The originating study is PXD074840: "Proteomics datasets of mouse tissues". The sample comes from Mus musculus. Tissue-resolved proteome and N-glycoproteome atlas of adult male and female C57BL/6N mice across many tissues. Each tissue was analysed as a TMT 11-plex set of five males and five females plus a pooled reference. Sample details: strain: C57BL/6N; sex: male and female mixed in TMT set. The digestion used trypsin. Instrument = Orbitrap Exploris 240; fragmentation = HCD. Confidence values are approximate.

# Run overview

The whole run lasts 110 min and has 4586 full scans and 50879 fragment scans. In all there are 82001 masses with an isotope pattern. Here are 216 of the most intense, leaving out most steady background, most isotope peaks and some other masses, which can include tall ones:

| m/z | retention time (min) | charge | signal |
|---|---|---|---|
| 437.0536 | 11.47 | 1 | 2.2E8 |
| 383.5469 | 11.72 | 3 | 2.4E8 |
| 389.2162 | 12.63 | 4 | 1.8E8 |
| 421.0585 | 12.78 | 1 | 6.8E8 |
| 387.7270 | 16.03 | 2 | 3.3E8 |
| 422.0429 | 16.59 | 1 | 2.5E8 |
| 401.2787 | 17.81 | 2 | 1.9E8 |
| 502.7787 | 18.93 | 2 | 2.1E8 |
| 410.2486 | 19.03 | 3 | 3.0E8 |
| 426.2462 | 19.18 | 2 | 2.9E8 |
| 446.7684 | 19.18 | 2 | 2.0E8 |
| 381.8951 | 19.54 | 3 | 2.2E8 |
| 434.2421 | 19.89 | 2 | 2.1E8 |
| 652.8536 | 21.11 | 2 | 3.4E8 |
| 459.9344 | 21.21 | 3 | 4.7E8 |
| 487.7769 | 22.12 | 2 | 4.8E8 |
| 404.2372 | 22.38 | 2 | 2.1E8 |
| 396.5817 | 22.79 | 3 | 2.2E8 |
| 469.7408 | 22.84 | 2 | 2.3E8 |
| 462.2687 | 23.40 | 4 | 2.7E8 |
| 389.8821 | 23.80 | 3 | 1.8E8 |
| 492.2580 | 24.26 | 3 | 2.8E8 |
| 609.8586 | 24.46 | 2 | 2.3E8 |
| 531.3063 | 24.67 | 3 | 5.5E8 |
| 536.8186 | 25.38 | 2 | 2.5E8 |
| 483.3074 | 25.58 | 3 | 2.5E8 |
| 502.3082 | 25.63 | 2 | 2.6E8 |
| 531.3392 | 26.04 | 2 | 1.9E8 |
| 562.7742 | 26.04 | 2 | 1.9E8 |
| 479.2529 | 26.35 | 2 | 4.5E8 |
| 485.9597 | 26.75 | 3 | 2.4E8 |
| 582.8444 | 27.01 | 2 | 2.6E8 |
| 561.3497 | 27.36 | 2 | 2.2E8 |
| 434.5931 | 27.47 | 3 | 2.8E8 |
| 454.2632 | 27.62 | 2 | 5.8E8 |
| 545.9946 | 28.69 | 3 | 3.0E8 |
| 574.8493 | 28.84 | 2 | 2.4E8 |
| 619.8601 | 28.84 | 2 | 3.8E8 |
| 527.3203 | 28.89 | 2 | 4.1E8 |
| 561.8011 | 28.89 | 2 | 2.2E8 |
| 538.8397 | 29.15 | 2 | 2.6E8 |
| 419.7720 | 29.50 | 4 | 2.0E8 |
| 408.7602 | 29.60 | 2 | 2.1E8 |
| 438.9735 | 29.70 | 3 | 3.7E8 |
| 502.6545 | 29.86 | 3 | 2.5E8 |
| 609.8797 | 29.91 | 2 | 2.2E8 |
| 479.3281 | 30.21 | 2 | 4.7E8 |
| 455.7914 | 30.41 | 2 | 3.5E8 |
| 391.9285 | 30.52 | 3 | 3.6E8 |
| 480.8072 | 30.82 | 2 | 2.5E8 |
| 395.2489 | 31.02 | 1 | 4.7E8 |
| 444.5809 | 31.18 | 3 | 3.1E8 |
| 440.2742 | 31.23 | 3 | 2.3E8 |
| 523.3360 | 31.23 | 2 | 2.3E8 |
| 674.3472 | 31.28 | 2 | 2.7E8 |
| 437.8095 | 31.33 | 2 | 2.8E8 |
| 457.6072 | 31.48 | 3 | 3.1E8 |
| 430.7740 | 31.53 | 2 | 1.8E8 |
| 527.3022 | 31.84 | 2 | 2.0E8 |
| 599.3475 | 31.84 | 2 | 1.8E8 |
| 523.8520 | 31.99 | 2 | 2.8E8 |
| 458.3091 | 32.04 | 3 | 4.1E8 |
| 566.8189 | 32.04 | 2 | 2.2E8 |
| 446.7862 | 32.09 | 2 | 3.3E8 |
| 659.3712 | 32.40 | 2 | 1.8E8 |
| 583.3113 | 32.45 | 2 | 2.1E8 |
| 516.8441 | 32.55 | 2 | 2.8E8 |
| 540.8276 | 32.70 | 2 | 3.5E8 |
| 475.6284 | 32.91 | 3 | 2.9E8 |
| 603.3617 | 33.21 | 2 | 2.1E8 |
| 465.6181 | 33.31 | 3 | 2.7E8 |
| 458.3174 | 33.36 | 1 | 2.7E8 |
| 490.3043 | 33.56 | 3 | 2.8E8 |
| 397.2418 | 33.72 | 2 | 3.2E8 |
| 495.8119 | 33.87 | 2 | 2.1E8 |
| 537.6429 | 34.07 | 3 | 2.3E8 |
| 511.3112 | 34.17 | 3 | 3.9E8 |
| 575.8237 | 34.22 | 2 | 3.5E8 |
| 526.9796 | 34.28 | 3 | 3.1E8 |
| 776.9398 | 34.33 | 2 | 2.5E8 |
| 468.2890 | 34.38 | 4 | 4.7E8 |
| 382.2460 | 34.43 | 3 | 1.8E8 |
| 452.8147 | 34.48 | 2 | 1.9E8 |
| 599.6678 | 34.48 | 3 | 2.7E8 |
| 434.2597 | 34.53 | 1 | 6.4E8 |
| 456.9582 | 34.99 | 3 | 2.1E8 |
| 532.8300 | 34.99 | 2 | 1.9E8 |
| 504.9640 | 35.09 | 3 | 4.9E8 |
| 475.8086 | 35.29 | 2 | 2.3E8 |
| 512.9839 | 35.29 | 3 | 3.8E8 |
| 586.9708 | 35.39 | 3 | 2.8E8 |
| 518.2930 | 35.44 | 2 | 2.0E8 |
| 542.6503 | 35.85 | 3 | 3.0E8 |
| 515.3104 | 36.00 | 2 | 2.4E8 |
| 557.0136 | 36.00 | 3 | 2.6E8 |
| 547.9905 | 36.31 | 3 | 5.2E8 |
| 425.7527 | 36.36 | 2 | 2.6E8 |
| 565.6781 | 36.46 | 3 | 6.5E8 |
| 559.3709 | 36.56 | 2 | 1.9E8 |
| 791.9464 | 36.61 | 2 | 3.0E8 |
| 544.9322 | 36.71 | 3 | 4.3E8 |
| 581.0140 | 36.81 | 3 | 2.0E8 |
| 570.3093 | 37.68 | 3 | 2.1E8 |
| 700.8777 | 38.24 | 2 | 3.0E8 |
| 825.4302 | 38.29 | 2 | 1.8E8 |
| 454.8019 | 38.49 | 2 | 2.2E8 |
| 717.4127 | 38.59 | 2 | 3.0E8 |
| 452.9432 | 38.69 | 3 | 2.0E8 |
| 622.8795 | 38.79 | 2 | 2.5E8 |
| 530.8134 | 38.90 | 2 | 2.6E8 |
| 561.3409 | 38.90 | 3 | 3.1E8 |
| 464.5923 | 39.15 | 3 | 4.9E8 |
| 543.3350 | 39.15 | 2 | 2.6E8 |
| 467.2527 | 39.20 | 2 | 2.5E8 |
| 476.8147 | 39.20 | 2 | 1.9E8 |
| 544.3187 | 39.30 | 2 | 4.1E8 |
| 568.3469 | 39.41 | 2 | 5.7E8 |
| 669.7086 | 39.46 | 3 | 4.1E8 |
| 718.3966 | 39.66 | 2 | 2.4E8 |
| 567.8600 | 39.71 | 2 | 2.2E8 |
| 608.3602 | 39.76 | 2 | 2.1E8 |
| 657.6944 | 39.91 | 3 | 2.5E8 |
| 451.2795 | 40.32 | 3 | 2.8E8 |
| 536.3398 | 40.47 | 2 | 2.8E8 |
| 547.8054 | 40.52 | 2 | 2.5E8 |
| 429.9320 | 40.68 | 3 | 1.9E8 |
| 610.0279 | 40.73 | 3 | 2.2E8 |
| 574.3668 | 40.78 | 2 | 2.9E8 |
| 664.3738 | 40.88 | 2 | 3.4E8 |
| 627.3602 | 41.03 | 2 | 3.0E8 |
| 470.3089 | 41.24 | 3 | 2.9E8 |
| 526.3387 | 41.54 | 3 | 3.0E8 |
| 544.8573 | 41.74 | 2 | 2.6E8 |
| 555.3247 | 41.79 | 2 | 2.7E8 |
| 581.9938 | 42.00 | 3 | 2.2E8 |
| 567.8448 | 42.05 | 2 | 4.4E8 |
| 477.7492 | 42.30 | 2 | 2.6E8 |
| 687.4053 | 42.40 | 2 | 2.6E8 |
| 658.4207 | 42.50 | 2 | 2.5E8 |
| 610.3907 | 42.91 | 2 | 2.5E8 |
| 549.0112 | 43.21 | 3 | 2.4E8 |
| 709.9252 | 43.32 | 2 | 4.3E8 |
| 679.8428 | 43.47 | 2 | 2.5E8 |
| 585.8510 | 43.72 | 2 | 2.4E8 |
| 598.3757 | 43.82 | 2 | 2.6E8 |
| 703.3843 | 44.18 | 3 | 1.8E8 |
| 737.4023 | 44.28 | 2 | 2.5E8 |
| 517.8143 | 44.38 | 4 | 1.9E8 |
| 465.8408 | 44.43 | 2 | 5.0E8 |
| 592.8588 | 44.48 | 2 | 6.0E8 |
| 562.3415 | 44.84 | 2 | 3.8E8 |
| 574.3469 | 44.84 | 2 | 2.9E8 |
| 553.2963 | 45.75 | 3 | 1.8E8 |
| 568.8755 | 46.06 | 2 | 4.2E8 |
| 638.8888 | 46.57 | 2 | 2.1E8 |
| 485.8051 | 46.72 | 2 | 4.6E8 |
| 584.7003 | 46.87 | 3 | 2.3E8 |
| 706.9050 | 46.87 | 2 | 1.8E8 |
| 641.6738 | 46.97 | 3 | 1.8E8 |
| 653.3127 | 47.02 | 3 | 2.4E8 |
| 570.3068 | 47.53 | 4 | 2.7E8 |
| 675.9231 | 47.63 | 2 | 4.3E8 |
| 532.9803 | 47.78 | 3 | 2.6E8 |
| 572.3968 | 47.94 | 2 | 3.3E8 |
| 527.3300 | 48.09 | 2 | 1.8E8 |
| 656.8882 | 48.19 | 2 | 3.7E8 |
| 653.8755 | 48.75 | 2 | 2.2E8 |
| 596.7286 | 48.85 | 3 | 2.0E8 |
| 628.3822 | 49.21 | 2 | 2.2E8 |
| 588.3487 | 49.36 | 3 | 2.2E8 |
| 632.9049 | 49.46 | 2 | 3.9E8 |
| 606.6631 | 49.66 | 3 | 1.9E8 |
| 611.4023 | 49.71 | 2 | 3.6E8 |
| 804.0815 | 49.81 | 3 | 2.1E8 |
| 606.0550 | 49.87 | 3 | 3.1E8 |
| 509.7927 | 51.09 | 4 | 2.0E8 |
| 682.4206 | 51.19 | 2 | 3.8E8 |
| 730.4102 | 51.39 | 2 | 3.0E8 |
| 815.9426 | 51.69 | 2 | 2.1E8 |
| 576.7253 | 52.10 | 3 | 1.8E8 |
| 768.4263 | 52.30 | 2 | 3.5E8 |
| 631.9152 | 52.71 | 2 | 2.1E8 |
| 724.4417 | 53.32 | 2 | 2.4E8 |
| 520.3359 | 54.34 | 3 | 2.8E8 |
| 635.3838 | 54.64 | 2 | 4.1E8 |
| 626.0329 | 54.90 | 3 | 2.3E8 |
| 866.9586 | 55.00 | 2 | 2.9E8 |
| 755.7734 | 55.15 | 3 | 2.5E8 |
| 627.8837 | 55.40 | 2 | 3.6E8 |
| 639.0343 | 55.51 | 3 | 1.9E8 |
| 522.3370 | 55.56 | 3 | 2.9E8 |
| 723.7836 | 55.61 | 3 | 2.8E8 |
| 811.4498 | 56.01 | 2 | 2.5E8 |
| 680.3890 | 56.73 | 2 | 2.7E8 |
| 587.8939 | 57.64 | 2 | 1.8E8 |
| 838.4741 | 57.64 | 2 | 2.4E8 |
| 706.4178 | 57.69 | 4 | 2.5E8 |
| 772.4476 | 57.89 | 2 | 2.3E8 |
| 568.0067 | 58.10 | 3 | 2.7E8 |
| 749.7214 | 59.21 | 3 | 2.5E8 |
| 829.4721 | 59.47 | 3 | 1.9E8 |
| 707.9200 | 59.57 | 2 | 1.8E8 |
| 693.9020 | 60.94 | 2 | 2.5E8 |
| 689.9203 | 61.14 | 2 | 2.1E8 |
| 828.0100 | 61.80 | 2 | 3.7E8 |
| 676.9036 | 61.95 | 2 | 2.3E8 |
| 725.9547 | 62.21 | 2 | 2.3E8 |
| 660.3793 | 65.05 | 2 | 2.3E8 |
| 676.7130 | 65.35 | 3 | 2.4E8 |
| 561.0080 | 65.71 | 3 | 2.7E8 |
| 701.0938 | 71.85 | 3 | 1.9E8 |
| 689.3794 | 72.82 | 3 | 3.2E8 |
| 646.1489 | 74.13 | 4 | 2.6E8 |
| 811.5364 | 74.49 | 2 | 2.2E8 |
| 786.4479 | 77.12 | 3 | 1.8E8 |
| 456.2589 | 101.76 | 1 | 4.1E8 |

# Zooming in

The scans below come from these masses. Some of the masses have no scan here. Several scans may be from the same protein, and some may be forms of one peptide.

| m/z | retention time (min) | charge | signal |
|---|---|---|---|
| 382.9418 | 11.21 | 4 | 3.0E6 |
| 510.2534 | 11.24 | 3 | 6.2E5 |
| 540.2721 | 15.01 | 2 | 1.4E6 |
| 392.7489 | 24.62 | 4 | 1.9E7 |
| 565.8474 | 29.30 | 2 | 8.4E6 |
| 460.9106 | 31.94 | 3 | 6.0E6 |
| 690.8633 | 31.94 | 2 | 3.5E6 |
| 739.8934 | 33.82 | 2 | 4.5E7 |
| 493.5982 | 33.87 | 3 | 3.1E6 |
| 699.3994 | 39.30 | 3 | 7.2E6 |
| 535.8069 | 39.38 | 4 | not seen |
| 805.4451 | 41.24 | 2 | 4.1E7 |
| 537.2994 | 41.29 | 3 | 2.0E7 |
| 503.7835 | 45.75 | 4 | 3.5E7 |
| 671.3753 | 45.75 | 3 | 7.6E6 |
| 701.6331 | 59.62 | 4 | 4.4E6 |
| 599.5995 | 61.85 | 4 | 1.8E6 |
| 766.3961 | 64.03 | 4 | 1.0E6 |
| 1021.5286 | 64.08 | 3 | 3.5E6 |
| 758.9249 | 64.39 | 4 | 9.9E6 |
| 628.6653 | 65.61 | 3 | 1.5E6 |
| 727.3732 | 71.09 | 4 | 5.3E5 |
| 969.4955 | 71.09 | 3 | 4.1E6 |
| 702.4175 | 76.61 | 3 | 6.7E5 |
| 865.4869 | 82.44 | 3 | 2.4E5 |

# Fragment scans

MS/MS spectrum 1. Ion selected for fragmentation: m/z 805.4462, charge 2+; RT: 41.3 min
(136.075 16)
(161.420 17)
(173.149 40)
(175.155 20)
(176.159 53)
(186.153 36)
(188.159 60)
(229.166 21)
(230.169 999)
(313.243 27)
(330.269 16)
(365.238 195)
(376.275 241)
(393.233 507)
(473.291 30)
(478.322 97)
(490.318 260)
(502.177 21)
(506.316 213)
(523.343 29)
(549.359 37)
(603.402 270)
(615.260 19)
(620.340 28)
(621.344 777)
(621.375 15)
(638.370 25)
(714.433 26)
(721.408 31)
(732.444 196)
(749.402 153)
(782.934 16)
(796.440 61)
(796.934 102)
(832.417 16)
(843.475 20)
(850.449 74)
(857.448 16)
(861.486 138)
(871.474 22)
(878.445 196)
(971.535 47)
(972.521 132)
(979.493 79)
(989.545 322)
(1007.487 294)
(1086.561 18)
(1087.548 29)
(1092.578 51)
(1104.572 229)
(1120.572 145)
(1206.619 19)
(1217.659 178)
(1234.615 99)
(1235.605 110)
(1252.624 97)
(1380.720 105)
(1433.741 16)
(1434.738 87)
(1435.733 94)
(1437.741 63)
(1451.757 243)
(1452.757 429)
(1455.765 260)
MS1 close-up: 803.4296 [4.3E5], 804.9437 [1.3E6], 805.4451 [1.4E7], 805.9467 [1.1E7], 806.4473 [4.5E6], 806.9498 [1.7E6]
First choice: (+229.16)-YIDQEELNK(+229.16) 0.99
Peaks accounted for: y1 = 376.275; y2 = 490.318; y3 = 603.402; y4 = 732.444; y5 = 861.486; y6 = 989.545; y7 = 1104.572; y8 = 1217.659; b1 = 393.233; b2 = 506.316; b3 = 621.344; b4 = 749.402; b5 = 878.445; b6 = 1007.487; b7 = 1120.572; b8 = 1234.615; y2-NH3 = 473.291; y4-H2O = 714.433; y5-H2O = 843.475; y6-H2O = 971.535; y6-NH3 = 972.521; y7-H2O = 1086.561; y7-NH3 = 1087.548; a1 = 365.238; a2 = 478.322; a4 = 721.408; a5 = 850.449; a6 = 979.493; a7 = 1092.578; a8 = 1206.619; prec-H2O++ = 796.440; prec-NH3++ = 796.934; internal-DQEE = 502.177; imm. Y = 136.075; cleaved tag = 230.169

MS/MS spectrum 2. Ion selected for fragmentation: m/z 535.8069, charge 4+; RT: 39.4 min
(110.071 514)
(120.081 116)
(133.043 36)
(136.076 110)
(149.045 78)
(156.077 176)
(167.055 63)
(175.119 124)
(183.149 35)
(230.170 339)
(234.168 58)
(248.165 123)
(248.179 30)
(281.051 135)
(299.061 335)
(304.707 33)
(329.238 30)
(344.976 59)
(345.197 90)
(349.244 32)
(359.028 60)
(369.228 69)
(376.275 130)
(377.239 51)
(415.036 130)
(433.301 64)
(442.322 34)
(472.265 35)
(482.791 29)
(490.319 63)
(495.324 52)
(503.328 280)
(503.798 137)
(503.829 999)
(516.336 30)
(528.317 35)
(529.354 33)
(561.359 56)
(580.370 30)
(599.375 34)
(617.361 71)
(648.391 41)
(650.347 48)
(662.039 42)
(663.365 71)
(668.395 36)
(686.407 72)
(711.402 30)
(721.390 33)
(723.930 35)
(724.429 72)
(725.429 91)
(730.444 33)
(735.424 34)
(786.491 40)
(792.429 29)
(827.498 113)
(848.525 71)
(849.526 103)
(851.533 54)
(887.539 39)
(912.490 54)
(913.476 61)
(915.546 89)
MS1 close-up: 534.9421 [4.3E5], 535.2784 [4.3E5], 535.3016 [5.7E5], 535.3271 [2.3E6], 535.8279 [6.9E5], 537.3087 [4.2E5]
First choice: (+229.16)-KHLEINPDHPIVETLR 0.50; K(+229.16)HLEINPDHPIVETLR 0.35
These differ only in where the modification sits.
Peaks accounted for (top candidate): y1 = 175.119; y5 = 617.361; y6 = 730.444; y7 = 827.498; b2 = 495.324; b2++ = 248.165; b3++ = 304.707; b4++ = 369.228; b6++ = 482.791; imm. H = 110.071; cleaved tag = 230.170

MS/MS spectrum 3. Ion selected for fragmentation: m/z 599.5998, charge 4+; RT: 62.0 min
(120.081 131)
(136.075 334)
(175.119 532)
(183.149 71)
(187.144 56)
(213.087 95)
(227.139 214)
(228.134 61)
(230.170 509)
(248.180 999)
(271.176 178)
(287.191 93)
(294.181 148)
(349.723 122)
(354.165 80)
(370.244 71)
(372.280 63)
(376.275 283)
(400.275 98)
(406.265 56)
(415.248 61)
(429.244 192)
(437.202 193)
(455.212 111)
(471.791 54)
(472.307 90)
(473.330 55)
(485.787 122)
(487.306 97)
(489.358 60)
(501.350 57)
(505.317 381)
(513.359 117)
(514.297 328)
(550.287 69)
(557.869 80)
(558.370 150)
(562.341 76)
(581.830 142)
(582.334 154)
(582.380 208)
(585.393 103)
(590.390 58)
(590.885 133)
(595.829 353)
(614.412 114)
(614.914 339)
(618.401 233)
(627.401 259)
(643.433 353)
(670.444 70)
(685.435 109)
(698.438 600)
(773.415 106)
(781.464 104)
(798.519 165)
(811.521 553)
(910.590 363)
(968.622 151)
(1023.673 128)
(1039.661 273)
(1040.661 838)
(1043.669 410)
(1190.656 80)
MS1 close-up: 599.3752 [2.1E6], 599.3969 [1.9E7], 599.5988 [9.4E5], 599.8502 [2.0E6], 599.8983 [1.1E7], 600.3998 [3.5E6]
First choice: K(+229.16)HSQFIGYPITLYLEK(+229.16) 0.60; (+229.16)-KHSQFIGYPITLYLEK(+229.16) 0.35
These differ only in where the modification sits.
Peaks accounted for (top candidate): y1 = 376.275; y2 = 505.317; y3 = 618.401; y4 = 781.464; b5++ = 429.244; b6++ = 485.787; b7++ = 514.297; b8 = 1190.656; b8++ = 595.829; y2-H2O = 487.306; imm. F = 120.081; imm. Y = 136.075; cleaved tag = 230.170

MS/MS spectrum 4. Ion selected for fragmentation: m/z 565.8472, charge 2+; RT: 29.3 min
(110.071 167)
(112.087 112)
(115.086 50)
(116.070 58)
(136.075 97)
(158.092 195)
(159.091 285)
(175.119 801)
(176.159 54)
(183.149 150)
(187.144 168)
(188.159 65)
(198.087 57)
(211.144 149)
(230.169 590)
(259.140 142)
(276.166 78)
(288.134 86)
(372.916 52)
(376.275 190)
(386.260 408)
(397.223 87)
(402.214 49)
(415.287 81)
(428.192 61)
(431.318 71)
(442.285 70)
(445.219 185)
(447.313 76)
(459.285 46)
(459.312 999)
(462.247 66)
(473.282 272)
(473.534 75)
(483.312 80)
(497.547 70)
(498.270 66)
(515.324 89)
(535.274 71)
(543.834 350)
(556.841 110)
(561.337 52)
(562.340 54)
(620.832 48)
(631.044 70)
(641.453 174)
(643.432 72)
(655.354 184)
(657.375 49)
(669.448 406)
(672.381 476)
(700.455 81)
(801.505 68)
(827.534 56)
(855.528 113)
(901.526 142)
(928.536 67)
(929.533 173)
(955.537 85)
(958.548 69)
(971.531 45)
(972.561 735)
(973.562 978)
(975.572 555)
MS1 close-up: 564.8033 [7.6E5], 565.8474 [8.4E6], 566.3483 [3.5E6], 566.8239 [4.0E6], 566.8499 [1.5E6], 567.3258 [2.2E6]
First choice: TK(+229.16)PIWTR 0.98
Peaks accounted for: y1 = 175.119; y2 = 276.166; y3 = 462.247; y5 = 672.381; y6++ = 515.324; b2 = 459.312; b4 = 669.448; b5 = 855.528; y1-NH3 = 158.092; y2-NH3 = 259.140; y3-NH3 = 445.219; y5-NH3 = 655.354; b2-NH3 = 442.285; a2 = 431.318; a4 = 641.453; a5 = 827.534; prec-H2O++ = 556.841; internal-PIW = 397.223; internal-PIWT = 498.270; imm. R-NH3 = 112.087; imm. W = 159.091; cleaved tag = 230.169

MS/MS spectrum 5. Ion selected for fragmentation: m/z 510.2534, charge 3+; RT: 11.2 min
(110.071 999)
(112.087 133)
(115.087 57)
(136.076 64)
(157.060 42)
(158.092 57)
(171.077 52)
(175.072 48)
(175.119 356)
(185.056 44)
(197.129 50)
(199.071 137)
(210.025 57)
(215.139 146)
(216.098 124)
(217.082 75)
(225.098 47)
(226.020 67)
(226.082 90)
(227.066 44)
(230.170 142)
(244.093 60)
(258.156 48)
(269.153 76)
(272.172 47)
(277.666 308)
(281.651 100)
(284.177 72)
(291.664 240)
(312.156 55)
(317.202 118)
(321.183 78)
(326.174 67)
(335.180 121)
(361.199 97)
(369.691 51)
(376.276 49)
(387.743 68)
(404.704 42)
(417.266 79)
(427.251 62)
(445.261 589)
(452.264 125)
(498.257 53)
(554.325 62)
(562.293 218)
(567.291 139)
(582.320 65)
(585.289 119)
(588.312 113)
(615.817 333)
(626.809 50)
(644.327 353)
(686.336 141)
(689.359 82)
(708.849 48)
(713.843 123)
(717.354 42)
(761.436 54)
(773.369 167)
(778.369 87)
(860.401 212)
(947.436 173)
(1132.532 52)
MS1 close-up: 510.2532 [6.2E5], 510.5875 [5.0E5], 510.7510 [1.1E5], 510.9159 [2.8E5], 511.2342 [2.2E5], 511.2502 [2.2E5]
First choice: (+229.16)-SQHSSSTSHWR 0.99
Peaks accounted for: y1 = 175.119; y2 = 361.199; y3 = 498.257; y4 = 585.289; y5 = 686.336; y6 = 773.369; y7 = 860.401; y8 = 947.436; b1 = 317.202; b2 = 445.261; b3 = 582.320; b3++ = 291.664; b4++ = 335.180; y1-NH3 = 158.092; b2-H2O = 427.251; b4-H2O++ = 326.174; b5-H2O++ = 369.691; a2 = 417.266; a3 = 554.325; internal-SS-H2O = 157.060; internal-SS = 175.072; internal-HS = 225.098; imm. H = 110.071; imm. R-NH3 = 112.087; cleaved tag = 230.170

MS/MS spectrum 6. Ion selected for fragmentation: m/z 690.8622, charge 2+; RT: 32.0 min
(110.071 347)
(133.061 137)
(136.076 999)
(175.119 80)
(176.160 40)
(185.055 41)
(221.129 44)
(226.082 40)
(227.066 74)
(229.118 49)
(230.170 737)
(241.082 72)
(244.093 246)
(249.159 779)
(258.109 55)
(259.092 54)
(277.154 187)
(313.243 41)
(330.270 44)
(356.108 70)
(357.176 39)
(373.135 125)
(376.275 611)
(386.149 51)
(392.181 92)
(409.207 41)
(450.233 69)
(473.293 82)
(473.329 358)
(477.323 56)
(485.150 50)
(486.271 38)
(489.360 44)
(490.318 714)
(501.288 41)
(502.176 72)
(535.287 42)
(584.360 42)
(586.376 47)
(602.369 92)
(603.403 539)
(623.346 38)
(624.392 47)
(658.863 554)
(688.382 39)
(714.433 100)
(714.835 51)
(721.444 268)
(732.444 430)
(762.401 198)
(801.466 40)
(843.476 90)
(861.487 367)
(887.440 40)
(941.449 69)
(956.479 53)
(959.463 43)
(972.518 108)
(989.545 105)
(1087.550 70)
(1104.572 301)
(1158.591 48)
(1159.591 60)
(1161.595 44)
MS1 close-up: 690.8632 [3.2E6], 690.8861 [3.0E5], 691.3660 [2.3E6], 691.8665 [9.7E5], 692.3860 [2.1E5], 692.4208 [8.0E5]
Against scan 1, this peptide measures about 229.17 Da lighter. Recurring here: scan 1's y1, y2, y3, y4, y5, y6 and y7. Shifted by that mass: scan 1's b2 to 277.154, b3 to 392.181.
First choice: YIDQEELNK(+229.16) 0.99
Peaks accounted for: y1 = 376.275; y2 = 490.318; y3 = 603.403; y4 = 732.444; y5 = 861.487; y6 = 989.545; y7 = 1104.572; b2 = 277.154; b3 = 392.181; y2-NH3 = 473.293; y3-NH3 = 586.376; y4-H2O = 714.433; y5-H2O = 843.476; y6-NH3 = 972.518; y6-H2O++ = 486.271; y7-NH3 = 1087.550; a2 = 249.159; internal-ID = 229.118; internal-EE-H2O = 241.082; internal-DQ = 244.093; internal-QE = 258.109; internal-EE = 259.092; internal-IDQ = 357.176; internal-DQE = 373.135; internal-DQEE = 502.176; imm. Y = 136.076; cleaved tag = 230.170

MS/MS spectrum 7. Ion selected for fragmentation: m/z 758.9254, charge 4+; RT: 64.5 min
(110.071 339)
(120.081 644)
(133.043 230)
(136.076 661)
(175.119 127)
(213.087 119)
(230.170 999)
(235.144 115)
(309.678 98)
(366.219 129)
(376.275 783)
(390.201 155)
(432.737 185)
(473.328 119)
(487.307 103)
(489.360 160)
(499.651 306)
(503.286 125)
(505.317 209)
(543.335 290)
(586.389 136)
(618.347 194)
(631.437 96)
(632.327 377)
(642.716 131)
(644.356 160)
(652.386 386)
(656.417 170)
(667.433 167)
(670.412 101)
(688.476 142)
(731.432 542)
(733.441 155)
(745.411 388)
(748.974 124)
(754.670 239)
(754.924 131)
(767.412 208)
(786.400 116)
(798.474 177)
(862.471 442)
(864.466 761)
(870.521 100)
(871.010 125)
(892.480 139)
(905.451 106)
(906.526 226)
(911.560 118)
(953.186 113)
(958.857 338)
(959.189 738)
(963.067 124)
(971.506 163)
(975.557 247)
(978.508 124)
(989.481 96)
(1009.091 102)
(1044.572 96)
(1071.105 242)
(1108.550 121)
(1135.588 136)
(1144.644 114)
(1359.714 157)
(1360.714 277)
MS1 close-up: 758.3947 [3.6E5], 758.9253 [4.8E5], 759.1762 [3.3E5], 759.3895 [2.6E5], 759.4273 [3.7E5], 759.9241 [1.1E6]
First choice: (+229.16)-C(+57.02)LELFSELAEDK(+229.16)ENYK(+229.16)K(+229.16) 0.99
Peaks accounted for: y1 = 376.275; y6++ = 748.974; y6+++ = 499.651; y8++ = 871.010; y9++ = 906.526; y10++ = 963.067; y12++ = 1071.105; y13++ = 1144.644; b1 = 390.201; b2 = 503.286; b3 = 632.327; b4 = 745.411; b5 = 892.480; b7 = 1108.550; prec-NH3++++ = 754.670; imm. F = 120.081; imm. C(cam) = 133.043; imm. Y = 136.076; cleaved tag = 230.170; prec-NH3++++ 13C = 754.924
Probable co-eluting peptide: (+229.16)-M(+15.99)QLIMLC(+57.02)YNPDFEK(+229.16), 3+, precursor 759.39. Ions: y2 = 505.317; b3 = 618.347; y3 = 652.386; b4 = 731.432; y4 = 767.412; b5 = 862.471; y5 = 864.466; b6 = 975.557; y6 = 978.508; b7 = 1135.588

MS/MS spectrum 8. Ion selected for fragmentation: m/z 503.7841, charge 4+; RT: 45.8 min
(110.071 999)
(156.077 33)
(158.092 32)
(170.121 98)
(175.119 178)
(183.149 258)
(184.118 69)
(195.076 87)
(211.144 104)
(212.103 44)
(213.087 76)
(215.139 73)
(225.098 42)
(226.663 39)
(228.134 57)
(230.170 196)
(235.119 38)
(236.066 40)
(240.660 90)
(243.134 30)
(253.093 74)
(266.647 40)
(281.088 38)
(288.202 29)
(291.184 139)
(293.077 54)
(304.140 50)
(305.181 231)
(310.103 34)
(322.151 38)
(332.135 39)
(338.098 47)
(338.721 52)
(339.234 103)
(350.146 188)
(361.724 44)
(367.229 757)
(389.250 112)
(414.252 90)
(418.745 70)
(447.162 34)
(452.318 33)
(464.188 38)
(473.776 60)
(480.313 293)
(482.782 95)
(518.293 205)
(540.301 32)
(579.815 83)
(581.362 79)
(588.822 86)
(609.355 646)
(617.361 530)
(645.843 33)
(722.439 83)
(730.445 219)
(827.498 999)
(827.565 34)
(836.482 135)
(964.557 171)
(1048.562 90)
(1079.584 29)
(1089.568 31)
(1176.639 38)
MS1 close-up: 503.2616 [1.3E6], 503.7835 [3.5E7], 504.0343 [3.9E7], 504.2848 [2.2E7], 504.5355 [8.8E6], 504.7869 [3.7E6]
First choice: (+229.16)-HLEINPDHPIVETLR 0.99
Peaks accounted for: y1 = 175.119; y2 = 288.202; y3 = 389.250; y4 = 518.293; y5 = 617.361; y6 = 730.445; y7 = 827.498; y7++ = 414.252; y8 = 964.557; y8++ = 482.782; y9 = 1079.584; y9++ = 540.301; y10 = 1176.639; y10++ = 588.822; y11++ = 645.843; b1 = 367.229; b1++ = 184.118; b2 = 480.313; b2++ = 240.660; b3 = 609.355; b3++ = 305.181; b4 = 722.439; b4++ = 361.724; b5 = 836.482; b5++ = 418.745; b7 = 1048.562; y1-NH3 = 158.092; y8-H2O++ = 473.776; y10-H2O++ = 579.815; a1 = 339.234; a2 = 452.318; a3 = 581.362; internal-PI-CO = 183.149; internal-PI = 211.144; internal-NP = 212.103; internal-PD = 213.087; internal-TL = 215.139; internal-DH-CO = 225.098; internal-IN = 228.134; internal-HP = 235.119; internal-LE = 243.134; internal-DH = 253.093; internal-PDH = 350.146; internal-NPDH = 464.188; imm. H = 110.071; cleaved tag = 230.170

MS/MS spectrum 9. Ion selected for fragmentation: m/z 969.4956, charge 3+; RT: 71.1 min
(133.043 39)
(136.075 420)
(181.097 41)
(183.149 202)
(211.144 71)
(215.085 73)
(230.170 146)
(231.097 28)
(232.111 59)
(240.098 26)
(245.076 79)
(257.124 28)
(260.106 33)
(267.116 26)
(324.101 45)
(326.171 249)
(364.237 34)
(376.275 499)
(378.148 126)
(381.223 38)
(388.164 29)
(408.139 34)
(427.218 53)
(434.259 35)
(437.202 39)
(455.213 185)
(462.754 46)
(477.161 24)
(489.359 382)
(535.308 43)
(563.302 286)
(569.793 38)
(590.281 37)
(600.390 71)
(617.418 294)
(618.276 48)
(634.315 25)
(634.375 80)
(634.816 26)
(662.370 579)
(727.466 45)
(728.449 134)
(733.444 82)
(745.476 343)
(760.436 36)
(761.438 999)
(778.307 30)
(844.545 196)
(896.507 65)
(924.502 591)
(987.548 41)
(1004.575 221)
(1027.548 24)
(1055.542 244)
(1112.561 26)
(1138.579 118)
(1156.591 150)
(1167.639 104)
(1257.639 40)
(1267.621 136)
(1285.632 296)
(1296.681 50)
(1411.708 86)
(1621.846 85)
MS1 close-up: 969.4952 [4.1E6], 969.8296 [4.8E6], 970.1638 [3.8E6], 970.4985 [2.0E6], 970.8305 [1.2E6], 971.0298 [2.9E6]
First choice: (+229.16)-GFEVVYMTEPIDEYC(+57.02)VQQLK(+229.16) 0.99
Peaks accounted for: y1 = 376.275; y2 = 489.359; y3 = 617.418; y4 = 745.476; y5 = 844.545; y6 = 1004.575; y7 = 1167.639; y8 = 1296.681; y9 = 1411.708; y11 = 1621.846; b2 = 434.259; b3 = 563.302; b4 = 662.370; b5 = 761.438; b6 = 924.502; b7 = 1055.542; b8 = 1156.591; b9 = 1285.632; y3-NH3 = 600.390; y4-H2O = 727.466; y4-NH3 = 728.449; y6-NH3 = 987.548; b8-H2O = 1138.579; b9-H2O = 1267.621; a3 = 535.308; a4 = 634.375; a5 = 733.444; a6 = 896.507; a7 = 1027.548; a9 = 1257.639; internal-PI-CO = 183.149; internal-PI = 211.144; internal-TE = 231.097; internal-C(+57.02)V-CO = 232.111; internal-DE = 245.076; internal-QQ = 257.124; internal-C(+57.02)V = 260.106; internal-YC(+57.02) = 324.101; internal-PID = 326.171; internal-C(+57.02)VQ = 388.164; internal-DEY = 408.139; internal-EPID = 455.213; internal-PIDEY = 618.276; internal-PIDEYC(+57.02) = 778.307; imm. C(cam) = 133.043; imm. Y = 136.075; cleaved tag = 230.170

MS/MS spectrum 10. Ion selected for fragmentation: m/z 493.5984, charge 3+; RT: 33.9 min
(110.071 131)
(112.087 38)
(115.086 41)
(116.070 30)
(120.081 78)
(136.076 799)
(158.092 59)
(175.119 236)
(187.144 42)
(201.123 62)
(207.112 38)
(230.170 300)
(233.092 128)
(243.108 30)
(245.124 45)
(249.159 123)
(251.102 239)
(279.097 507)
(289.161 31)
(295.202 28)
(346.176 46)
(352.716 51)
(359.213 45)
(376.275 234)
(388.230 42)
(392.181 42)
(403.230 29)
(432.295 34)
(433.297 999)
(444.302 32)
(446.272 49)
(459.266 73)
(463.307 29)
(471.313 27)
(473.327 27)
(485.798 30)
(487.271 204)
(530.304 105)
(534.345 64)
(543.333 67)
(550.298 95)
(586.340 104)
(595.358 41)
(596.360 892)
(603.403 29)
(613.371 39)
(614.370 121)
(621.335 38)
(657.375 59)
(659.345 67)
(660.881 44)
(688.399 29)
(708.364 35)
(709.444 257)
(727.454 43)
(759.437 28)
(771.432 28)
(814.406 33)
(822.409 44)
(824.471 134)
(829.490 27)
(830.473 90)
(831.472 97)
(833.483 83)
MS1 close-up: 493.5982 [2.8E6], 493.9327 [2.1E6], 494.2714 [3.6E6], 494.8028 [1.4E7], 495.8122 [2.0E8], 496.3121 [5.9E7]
First choice: (+229.16)-EQVANSAFVER 0.90
Peaks accounted for: y1 = 175.119; y3 = 403.230; y4 = 550.298; y5 = 621.335; y6 = 708.364; y7 = 822.409; b1 = 359.213; b2 = 487.271; b3 = 586.340; b4 = 657.375; y1-NH3 = 158.092; y6-NH3++ = 346.176; imm. R-NH3 = 112.087; imm. F = 120.081; cleaved tag = 230.170

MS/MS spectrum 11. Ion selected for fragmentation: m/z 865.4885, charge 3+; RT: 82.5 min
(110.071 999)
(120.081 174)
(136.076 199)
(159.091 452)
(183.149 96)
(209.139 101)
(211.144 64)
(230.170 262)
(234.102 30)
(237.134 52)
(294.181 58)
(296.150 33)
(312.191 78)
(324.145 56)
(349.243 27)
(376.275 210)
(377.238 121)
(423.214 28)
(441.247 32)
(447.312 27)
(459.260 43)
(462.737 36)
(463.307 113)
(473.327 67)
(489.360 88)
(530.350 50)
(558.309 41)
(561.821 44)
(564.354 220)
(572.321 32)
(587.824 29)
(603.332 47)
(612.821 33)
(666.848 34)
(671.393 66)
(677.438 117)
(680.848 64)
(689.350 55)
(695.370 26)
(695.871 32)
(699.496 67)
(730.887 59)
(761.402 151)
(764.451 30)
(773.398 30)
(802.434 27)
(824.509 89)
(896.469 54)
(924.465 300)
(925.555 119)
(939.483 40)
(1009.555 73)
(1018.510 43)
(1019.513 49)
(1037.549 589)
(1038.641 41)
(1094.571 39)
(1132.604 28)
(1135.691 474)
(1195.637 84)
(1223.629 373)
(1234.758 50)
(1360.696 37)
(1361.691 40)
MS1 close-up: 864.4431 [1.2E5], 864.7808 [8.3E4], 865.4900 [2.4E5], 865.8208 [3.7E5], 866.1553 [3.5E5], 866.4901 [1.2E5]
First choice: (+229.16)-FPETGYLWHVPLTFITSK(+229.16) 0.99
Peaks accounted for: y1 = 376.275; y2 = 463.307; y3 = 564.354; y4 = 677.438; y5 = 824.509; y6 = 925.555; y7 = 1038.641; y8 = 1135.691; y9 = 1234.758; b1 = 377.238; b3 = 603.332; b5 = 761.402; b6 = 924.465; b7 = 1037.549; b8 = 1223.629; b9 = 1360.696; b9++ = 680.848; a1 = 349.243; a6 = 896.469; a7 = 1009.555; a8 = 1195.637; internal-PL-CO = 183.149; internal-HV-CO = 209.139; internal-PL = 211.144; internal-HV = 237.134; internal-PLT-H2O = 294.181; internal-WH-CO = 296.150; internal-PLT = 312.191; internal-WH = 324.145; internal-WHV = 423.214; internal-PLTF = 459.260; imm. H = 110.071; imm. F = 120.081; imm. Y = 136.076; imm. W = 159.091; cleaved tag = 230.170; b9 13C = 1361.691

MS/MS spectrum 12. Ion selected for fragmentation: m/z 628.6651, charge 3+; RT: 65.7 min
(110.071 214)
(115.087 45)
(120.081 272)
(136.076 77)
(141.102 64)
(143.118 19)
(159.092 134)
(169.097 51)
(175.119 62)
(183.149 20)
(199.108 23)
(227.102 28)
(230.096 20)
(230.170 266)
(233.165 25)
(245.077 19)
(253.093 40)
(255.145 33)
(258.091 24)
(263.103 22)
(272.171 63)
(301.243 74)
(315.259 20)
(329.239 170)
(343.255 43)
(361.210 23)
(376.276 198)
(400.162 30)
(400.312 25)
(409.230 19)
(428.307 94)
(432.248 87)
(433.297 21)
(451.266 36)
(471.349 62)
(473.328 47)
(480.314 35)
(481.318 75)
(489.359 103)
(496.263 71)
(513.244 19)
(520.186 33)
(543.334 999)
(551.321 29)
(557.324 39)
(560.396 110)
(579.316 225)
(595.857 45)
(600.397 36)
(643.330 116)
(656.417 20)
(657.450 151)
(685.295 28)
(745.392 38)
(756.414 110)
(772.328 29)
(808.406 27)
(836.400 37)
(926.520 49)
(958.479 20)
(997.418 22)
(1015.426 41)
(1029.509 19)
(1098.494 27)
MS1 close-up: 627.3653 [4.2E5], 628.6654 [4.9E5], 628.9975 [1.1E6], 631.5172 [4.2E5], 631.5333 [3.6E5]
First choice: (+229.16)-MAFPC(+57.02)FDEPALK(+229.16) 0.99
Peaks accounted for: y1 = 376.276; y2 = 489.359; y3 = 560.396; y4 = 657.450; y6++ = 451.266; b1 = 361.210; b2 = 432.248; b3 = 579.316; b5 = 836.400; b7 = 1098.494; y2-H2O = 471.349; a3 = 551.321; a5 = 808.406; internal-PC(+57.02)FD = 520.186; imm. F = 120.081; cleaved tag = 230.170

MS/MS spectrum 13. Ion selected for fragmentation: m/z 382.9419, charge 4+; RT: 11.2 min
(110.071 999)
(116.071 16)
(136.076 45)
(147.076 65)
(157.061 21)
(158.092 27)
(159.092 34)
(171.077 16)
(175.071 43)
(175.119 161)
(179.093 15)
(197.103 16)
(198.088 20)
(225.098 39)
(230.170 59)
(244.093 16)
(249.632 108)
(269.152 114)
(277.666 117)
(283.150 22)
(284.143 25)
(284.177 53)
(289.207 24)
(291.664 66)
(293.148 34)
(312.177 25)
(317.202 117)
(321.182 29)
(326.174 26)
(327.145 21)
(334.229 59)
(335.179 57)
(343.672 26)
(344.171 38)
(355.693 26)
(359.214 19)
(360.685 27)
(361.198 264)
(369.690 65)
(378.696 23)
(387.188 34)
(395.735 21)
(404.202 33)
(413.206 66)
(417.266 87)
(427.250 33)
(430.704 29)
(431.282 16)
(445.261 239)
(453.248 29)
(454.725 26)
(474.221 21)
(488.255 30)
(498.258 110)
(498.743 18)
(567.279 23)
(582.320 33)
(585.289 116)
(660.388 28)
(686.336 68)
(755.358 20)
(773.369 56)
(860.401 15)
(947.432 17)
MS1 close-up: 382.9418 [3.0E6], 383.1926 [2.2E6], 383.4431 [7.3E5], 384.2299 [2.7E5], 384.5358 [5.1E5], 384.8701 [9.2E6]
The same neutral mass as scan 5, at another charge and at about the same time. Shared peaks include scan 5's y1, y2, y3, y4, y5, y6, y7 and y8.
First choice: (+229.16)-SQHSSSTSHWR 0.99
Peaks accounted for: y1 = 175.119; y2 = 361.198; y3 = 498.258; y3++ = 249.632; y4 = 585.289; y4++ = 293.148; y5 = 686.336; y5++ = 343.672; y6 = 773.369; y6++ = 387.188; y7 = 860.401; y7++ = 430.704; y8 = 947.432; y8++ = 474.221; b1 = 317.202; b2 = 445.261; b3 = 582.320; b3++ = 291.664; b4++ = 335.179; b5++ = 378.696; y1-NH3 = 158.092; y2-NH3 = 344.171; y4-H2O = 567.279; y4-H2O++ = 284.143; y6-H2O = 755.358; b2-H2O = 427.250; b3-NH3++ = 283.150; b4-H2O++ = 326.174; b5-H2O++ = 369.690; b6-H2O++ = 413.206; a1 = 289.207; a2 = 417.266; internal-SS-CO = 147.076; internal-SS-H2O = 157.061; internal-SS = 175.071; internal-HS-CO = 197.103; internal-HS = 225.098; imm. H = 110.071; imm. W = 159.092; cleaved tag = 230.170

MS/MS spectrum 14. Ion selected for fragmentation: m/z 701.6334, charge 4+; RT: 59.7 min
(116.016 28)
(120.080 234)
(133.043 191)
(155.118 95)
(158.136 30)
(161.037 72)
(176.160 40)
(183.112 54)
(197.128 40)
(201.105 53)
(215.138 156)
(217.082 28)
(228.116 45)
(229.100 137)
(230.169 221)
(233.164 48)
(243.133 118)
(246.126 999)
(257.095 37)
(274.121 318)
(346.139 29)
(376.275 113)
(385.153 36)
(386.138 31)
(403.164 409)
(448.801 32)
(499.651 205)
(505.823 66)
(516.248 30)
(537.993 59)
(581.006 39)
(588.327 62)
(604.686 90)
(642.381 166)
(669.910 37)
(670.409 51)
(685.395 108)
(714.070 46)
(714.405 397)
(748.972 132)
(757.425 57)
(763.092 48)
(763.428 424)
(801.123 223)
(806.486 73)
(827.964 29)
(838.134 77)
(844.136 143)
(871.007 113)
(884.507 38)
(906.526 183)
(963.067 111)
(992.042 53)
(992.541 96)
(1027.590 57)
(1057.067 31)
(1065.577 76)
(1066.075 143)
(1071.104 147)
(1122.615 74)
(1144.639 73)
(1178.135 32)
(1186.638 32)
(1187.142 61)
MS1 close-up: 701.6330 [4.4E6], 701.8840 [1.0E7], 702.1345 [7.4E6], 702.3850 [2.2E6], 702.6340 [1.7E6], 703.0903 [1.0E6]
Relative to scan 7, this peptide measures about 229.17 Da lighter. Recurring here: scan 7's y1, y6++, y6+++, y8++, y9++, y10++, y12++ and y13++. Shifted by that mass: scan 7's b2 to 274.121, b3 to 403.164, b4 to 516.248.
First choice: C(+57.02)LELFSELAEDK(+229.16)ENYK(+229.16)K(+229.16) 0.99
Peaks accounted for: y1 = 376.275; y3++ = 448.801; y4++ = 505.823; y6++ = 748.972; y6+++ = 499.651; y7++ = 806.486; y7+++ = 537.993; y8++ = 871.007; y8+++ = 581.006; y9++ = 906.526; y9+++ = 604.686; y10++ = 963.067; y10+++ = 642.381; y11++ = 1027.590; y11+++ = 685.395; y12++ = 1071.104; y12+++ = 714.405; y13++ = 1144.639; y13+++ = 763.428; y14+++ = 801.123; y15+++ = 844.136; b2 = 274.121; b3 = 403.164; b4 = 516.248; b3-H2O = 385.153; a1 = 133.043; a2 = 246.126; internal-LE-CO = 215.138; internal-SE = 217.082; internal-LE = 243.133; imm. F = 120.080; cleaved tag = 230.169

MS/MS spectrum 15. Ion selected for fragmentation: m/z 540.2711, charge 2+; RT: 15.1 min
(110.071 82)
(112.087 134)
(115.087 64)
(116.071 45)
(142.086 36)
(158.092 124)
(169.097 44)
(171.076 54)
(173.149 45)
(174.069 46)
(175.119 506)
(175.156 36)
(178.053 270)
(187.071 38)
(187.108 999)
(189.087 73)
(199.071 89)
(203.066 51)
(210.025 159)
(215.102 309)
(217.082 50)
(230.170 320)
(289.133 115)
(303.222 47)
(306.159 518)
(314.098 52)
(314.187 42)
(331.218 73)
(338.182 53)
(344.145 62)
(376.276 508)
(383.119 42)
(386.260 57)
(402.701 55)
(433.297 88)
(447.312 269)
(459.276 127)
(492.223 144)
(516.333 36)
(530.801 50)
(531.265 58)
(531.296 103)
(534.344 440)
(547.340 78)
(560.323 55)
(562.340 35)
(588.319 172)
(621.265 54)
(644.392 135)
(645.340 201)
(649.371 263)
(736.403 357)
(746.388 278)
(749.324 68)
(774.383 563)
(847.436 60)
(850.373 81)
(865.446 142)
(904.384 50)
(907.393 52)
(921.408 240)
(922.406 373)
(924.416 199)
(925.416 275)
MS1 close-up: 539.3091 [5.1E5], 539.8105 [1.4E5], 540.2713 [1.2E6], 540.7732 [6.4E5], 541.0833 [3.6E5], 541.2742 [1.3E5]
First choice: (+229.16)-TQEGEMR 0.99
Peaks accounted for: y1 = 175.119; y2 = 306.159; y4 = 492.223; y5 = 621.265; y6 = 749.324; b1 = 331.218; b2 = 459.276; b3 = 588.319; b4 = 645.340; b5 = 774.383; y1-NH3 = 158.092; y2-NH3 = 289.133; a1 = 303.222; a3 = 560.323; a5 = 746.388; prec-H2O++ = 531.265; imm. R-NH3 = 112.087; cleaved tag = 230.170

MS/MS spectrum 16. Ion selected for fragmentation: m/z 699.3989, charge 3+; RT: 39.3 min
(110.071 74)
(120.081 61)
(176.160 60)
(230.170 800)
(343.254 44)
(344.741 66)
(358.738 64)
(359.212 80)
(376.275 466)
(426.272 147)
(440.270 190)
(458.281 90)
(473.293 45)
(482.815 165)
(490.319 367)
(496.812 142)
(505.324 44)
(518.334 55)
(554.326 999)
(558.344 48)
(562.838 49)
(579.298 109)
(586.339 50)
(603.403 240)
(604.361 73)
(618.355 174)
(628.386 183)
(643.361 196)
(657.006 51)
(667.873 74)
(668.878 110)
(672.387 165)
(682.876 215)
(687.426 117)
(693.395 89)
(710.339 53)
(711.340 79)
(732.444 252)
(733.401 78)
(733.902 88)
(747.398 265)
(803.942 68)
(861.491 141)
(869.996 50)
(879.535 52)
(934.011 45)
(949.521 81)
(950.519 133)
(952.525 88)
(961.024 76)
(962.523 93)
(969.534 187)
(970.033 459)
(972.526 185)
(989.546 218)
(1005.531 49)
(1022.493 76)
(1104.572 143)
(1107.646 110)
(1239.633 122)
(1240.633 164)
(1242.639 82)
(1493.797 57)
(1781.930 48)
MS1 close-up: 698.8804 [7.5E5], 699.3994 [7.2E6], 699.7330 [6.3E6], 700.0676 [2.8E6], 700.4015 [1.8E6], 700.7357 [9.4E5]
Against scan 1, the neutral mass is about 486.30 Da heavier. Recurring here: scan 1's y1, y2, y3, y4, y5, y6 and y7. Moved by the same mass: that scan's b1 to 879.535 (b3 here), b3 to 1107.646 (b5 here), b6 to 1493.797 (b8 here).
First choice: (+229.16)-EK(+229.16)YIDQEELNK(+229.16) 0.99
Peaks accounted for: y1 = 376.275; y2 = 490.319; y3 = 603.403; y4 = 732.444; y5 = 861.491; y6 = 989.546; y7 = 1104.572; b1 = 359.212; b2++ = 358.738; b3 = 879.535; b3++ = 440.270; b4++ = 496.812; b5 = 1107.646; b5++ = 554.326; b6++ = 618.355; b7++ = 682.876; b8 = 1493.797; b8++ = 747.398; b9++ = 803.942; y2-NH3 = 473.293; y6-NH3 = 972.526; prec-H2O+++ = 693.395; cleaved tag = 230.170

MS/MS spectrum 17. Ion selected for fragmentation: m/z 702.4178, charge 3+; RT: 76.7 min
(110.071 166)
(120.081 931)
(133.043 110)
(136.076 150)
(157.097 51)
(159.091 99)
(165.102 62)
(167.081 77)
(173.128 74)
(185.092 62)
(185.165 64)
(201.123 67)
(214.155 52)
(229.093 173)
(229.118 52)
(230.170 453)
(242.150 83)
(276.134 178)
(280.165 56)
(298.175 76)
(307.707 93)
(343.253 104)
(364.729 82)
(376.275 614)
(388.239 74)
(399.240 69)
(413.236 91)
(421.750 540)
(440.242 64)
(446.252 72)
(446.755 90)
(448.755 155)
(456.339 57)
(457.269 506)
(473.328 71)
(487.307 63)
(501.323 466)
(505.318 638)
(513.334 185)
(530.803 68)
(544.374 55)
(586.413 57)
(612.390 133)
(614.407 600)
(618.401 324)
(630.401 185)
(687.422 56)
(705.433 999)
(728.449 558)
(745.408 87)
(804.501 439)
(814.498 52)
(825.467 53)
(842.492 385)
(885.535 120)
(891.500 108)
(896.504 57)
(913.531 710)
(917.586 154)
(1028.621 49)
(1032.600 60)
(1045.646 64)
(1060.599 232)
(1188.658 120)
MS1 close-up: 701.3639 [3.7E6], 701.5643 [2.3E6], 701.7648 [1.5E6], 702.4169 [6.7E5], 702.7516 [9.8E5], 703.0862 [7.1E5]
First choice: (+229.16)-ASLINNAFQLVSIEK(+229.16) 0.99
Peaks accounted for: y1 = 376.275; y2 = 505.318; y3 = 618.401; y4 = 705.433; y5 = 804.501; y6 = 917.586; y7 = 1045.646; b2 = 388.239; b3 = 501.323; b4 = 614.407; b5 = 728.449; b6 = 842.492; b7 = 913.531; b8 = 1060.599; b9 = 1188.658; y2-H2O = 487.307; y4-H2O = 687.422; y7-NH3 = 1028.621; b6-NH3 = 825.467; b7-NH3 = 896.504; a3 = 473.328; a4 = 586.413; a6 = 814.498; a7 = 885.535; a8 = 1032.600; internal-SL-CO = 173.128; internal-SL = 201.123; internal-QL-CO = 214.155; internal-NN = 229.093; internal-QL = 242.150; internal-FQ = 276.134; imm. F = 120.081; cleaved tag = 230.170

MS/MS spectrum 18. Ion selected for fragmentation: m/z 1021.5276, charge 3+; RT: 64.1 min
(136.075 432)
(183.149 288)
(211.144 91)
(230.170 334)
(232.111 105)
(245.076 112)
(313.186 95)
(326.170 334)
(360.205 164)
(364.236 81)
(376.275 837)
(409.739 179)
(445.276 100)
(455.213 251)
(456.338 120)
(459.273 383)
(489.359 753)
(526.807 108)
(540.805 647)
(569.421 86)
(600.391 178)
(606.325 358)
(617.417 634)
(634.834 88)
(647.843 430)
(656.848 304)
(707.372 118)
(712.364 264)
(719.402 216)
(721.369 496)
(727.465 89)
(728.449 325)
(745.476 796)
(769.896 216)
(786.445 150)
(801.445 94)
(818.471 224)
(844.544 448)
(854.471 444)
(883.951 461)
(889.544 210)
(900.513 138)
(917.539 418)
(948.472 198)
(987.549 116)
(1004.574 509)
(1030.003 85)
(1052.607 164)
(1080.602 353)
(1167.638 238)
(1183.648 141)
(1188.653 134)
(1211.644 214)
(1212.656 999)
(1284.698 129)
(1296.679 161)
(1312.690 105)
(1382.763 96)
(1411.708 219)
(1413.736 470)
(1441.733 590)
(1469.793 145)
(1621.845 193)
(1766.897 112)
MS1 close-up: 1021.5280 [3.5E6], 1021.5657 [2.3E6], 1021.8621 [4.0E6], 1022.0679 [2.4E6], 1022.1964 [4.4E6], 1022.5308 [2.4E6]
Compared with scan 9, this peptide measures about 156.10 Da heavier. Recurring here: scan 9's y3, y4, y5, y6, y7, y8, y9 and y11. Moved by the same mass: that scan's b3 to 719.402 (b4 here), b4 to 818.471 (b5 here), b5 to 917.539 (b6 here), b6 to 1080.602 (b7 here), b7 to 1211.644 (b8 here).
First choice: (+229.16)-RGFEVVYMTEPIDEYC(+57.02)VQQLK(+229.16) 0.99
Peaks accounted for: y1 = 376.275; y2 = 489.359; y3 = 617.417; y4 = 745.476; y5 = 844.544; y6 = 1004.574; y7 = 1167.638; y8 = 1296.679; y9 = 1411.708; y11 = 1621.845; b4 = 719.402; b4++ = 360.205; b5 = 818.471; b5++ = 409.739; b6 = 917.539; b6++ = 459.273; b7 = 1080.602; b7++ = 540.805; b8 = 1211.644; b8++ = 606.325; b9 = 1312.690; b9++ = 656.848; b10 = 1441.733; b10++ = 721.369; b11++ = 769.896; b13 = 1766.897; b13++ = 883.951; b14++ = 948.472; b15++ = 1030.003; y3-NH3 = 600.391; y4-H2O = 727.465; y4-NH3 = 728.449; y6-NH3 = 987.549; b5-NH3 = 801.445; b6-NH3 = 900.513; b9-H2O++ = 647.843; b10-H2O++ = 712.364; a6 = 889.544; a7 = 1052.607; a8 = 1183.648; a9 = 1284.698; a10 = 1413.736; internal-PI-CO = 183.149; internal-PI = 211.144; internal-DE = 245.076; internal-PID = 326.170; internal-EPID = 455.213; imm. Y = 136.075; cleaved tag = 230.170

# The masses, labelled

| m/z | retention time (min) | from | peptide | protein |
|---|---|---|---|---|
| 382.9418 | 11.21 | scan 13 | (+229.16)-SQHSSSTSHWR | Erap1 |
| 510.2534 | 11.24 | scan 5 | (+229.16)-SQHSSSTSHWR | Erap1 |
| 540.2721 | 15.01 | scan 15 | (+229.16)-TQEGEMR | Erap1 |
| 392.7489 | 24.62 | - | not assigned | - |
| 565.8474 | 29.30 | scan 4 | TK(+229.16)PIWTR | Hsp90ab1 (or a close relative) |
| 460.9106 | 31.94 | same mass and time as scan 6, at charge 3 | YIDQEELNK(+229.16) | Hsp90ab1 (or a close relative) |
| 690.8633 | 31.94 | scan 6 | YIDQEELNK(+229.16) | Hsp90ab1 (or a close relative) |
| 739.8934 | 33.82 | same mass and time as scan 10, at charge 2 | (+229.16)-EQVANSAFVER | Hsp90ab1 |
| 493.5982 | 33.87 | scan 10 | (+229.16)-EQVANSAFVER | Hsp90ab1 |
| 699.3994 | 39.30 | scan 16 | (+229.16)-EK(+229.16)YIDQEELNK(+229.16) | Hsp90ab1 (or a close relative) |
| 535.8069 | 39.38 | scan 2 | (+229.16)-KHLEINPDHPIVETLR (site uncertain) | Hsp90ab1 |
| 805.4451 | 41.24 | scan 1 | (+229.16)-YIDQEELNK(+229.16) | Hsp90ab1 (or a close relative) |
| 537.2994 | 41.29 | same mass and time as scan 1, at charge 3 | (+229.16)-YIDQEELNK(+229.16) | Hsp90ab1 (or a close relative) |
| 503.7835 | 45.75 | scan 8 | (+229.16)-HLEINPDHPIVETLR | Hsp90ab1 |
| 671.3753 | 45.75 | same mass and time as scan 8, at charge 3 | (+229.16)-HLEINPDHPIVETLR | Hsp90ab1 |
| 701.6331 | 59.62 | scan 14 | C(+57.02)LELFSELAEDK(+229.16)ENYK(+229.16)K(+229.16) | Hsp90ab1 |
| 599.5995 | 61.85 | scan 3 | K(+229.16)HSQFIGYPITLYLEK(+229.16) (site uncertain) | Hsp90ab1 |
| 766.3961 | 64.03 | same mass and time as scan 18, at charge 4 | (+229.16)-RGFEVVYMTEPIDEYC(+57.02)VQQLK(+229.16) | Hsp90ab1 |
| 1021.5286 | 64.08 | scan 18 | (+229.16)-RGFEVVYMTEPIDEYC(+57.02)VQQLK(+229.16) | Hsp90ab1 |
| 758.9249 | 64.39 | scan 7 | (+229.16)-C(+57.02)LELFSELAEDK(+229.16)ENYK(+229.16)K(+229.16) | Hsp90ab1 |
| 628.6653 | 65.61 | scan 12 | (+229.16)-MAFPC(+57.02)FDEPALK(+229.16) | Erap1 |
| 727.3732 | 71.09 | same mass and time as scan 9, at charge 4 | (+229.16)-GFEVVYMTEPIDEYC(+57.02)VQQLK(+229.16) | Hsp90ab1 |
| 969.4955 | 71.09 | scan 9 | (+229.16)-GFEVVYMTEPIDEYC(+57.02)VQQLK(+229.16) | Hsp90ab1 |
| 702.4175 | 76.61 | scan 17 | (+229.16)-ASLINNAFQLVSIEK(+229.16) | Erap1 |
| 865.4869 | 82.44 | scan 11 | (+229.16)-FPETGYLWHVPLTFITSK(+229.16) | Erap1 |

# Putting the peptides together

- Scans 1, 2, 3, 4, 6, 7, 8, 9, 10, 14, 16 and 18: 10 peptides of Heat shock protein HSP 90-beta (Hsp90ab1, P11499). These scans cover residues 204-219, 274-291, 412-428, 492-502, 506-526 and 624-639 of its 724 residues. 3 of the peptides could also come from a close relative.
- Scans 5, 11, 12, 13, 15 and 17: 5 peptides of Endoplasmic reticulum aminopeptidase 1 (Erap1, Q9EQH2). These scans cover residues 158-164, 178-189, 490-500, 545-562 and 626-640 of its 930 residues.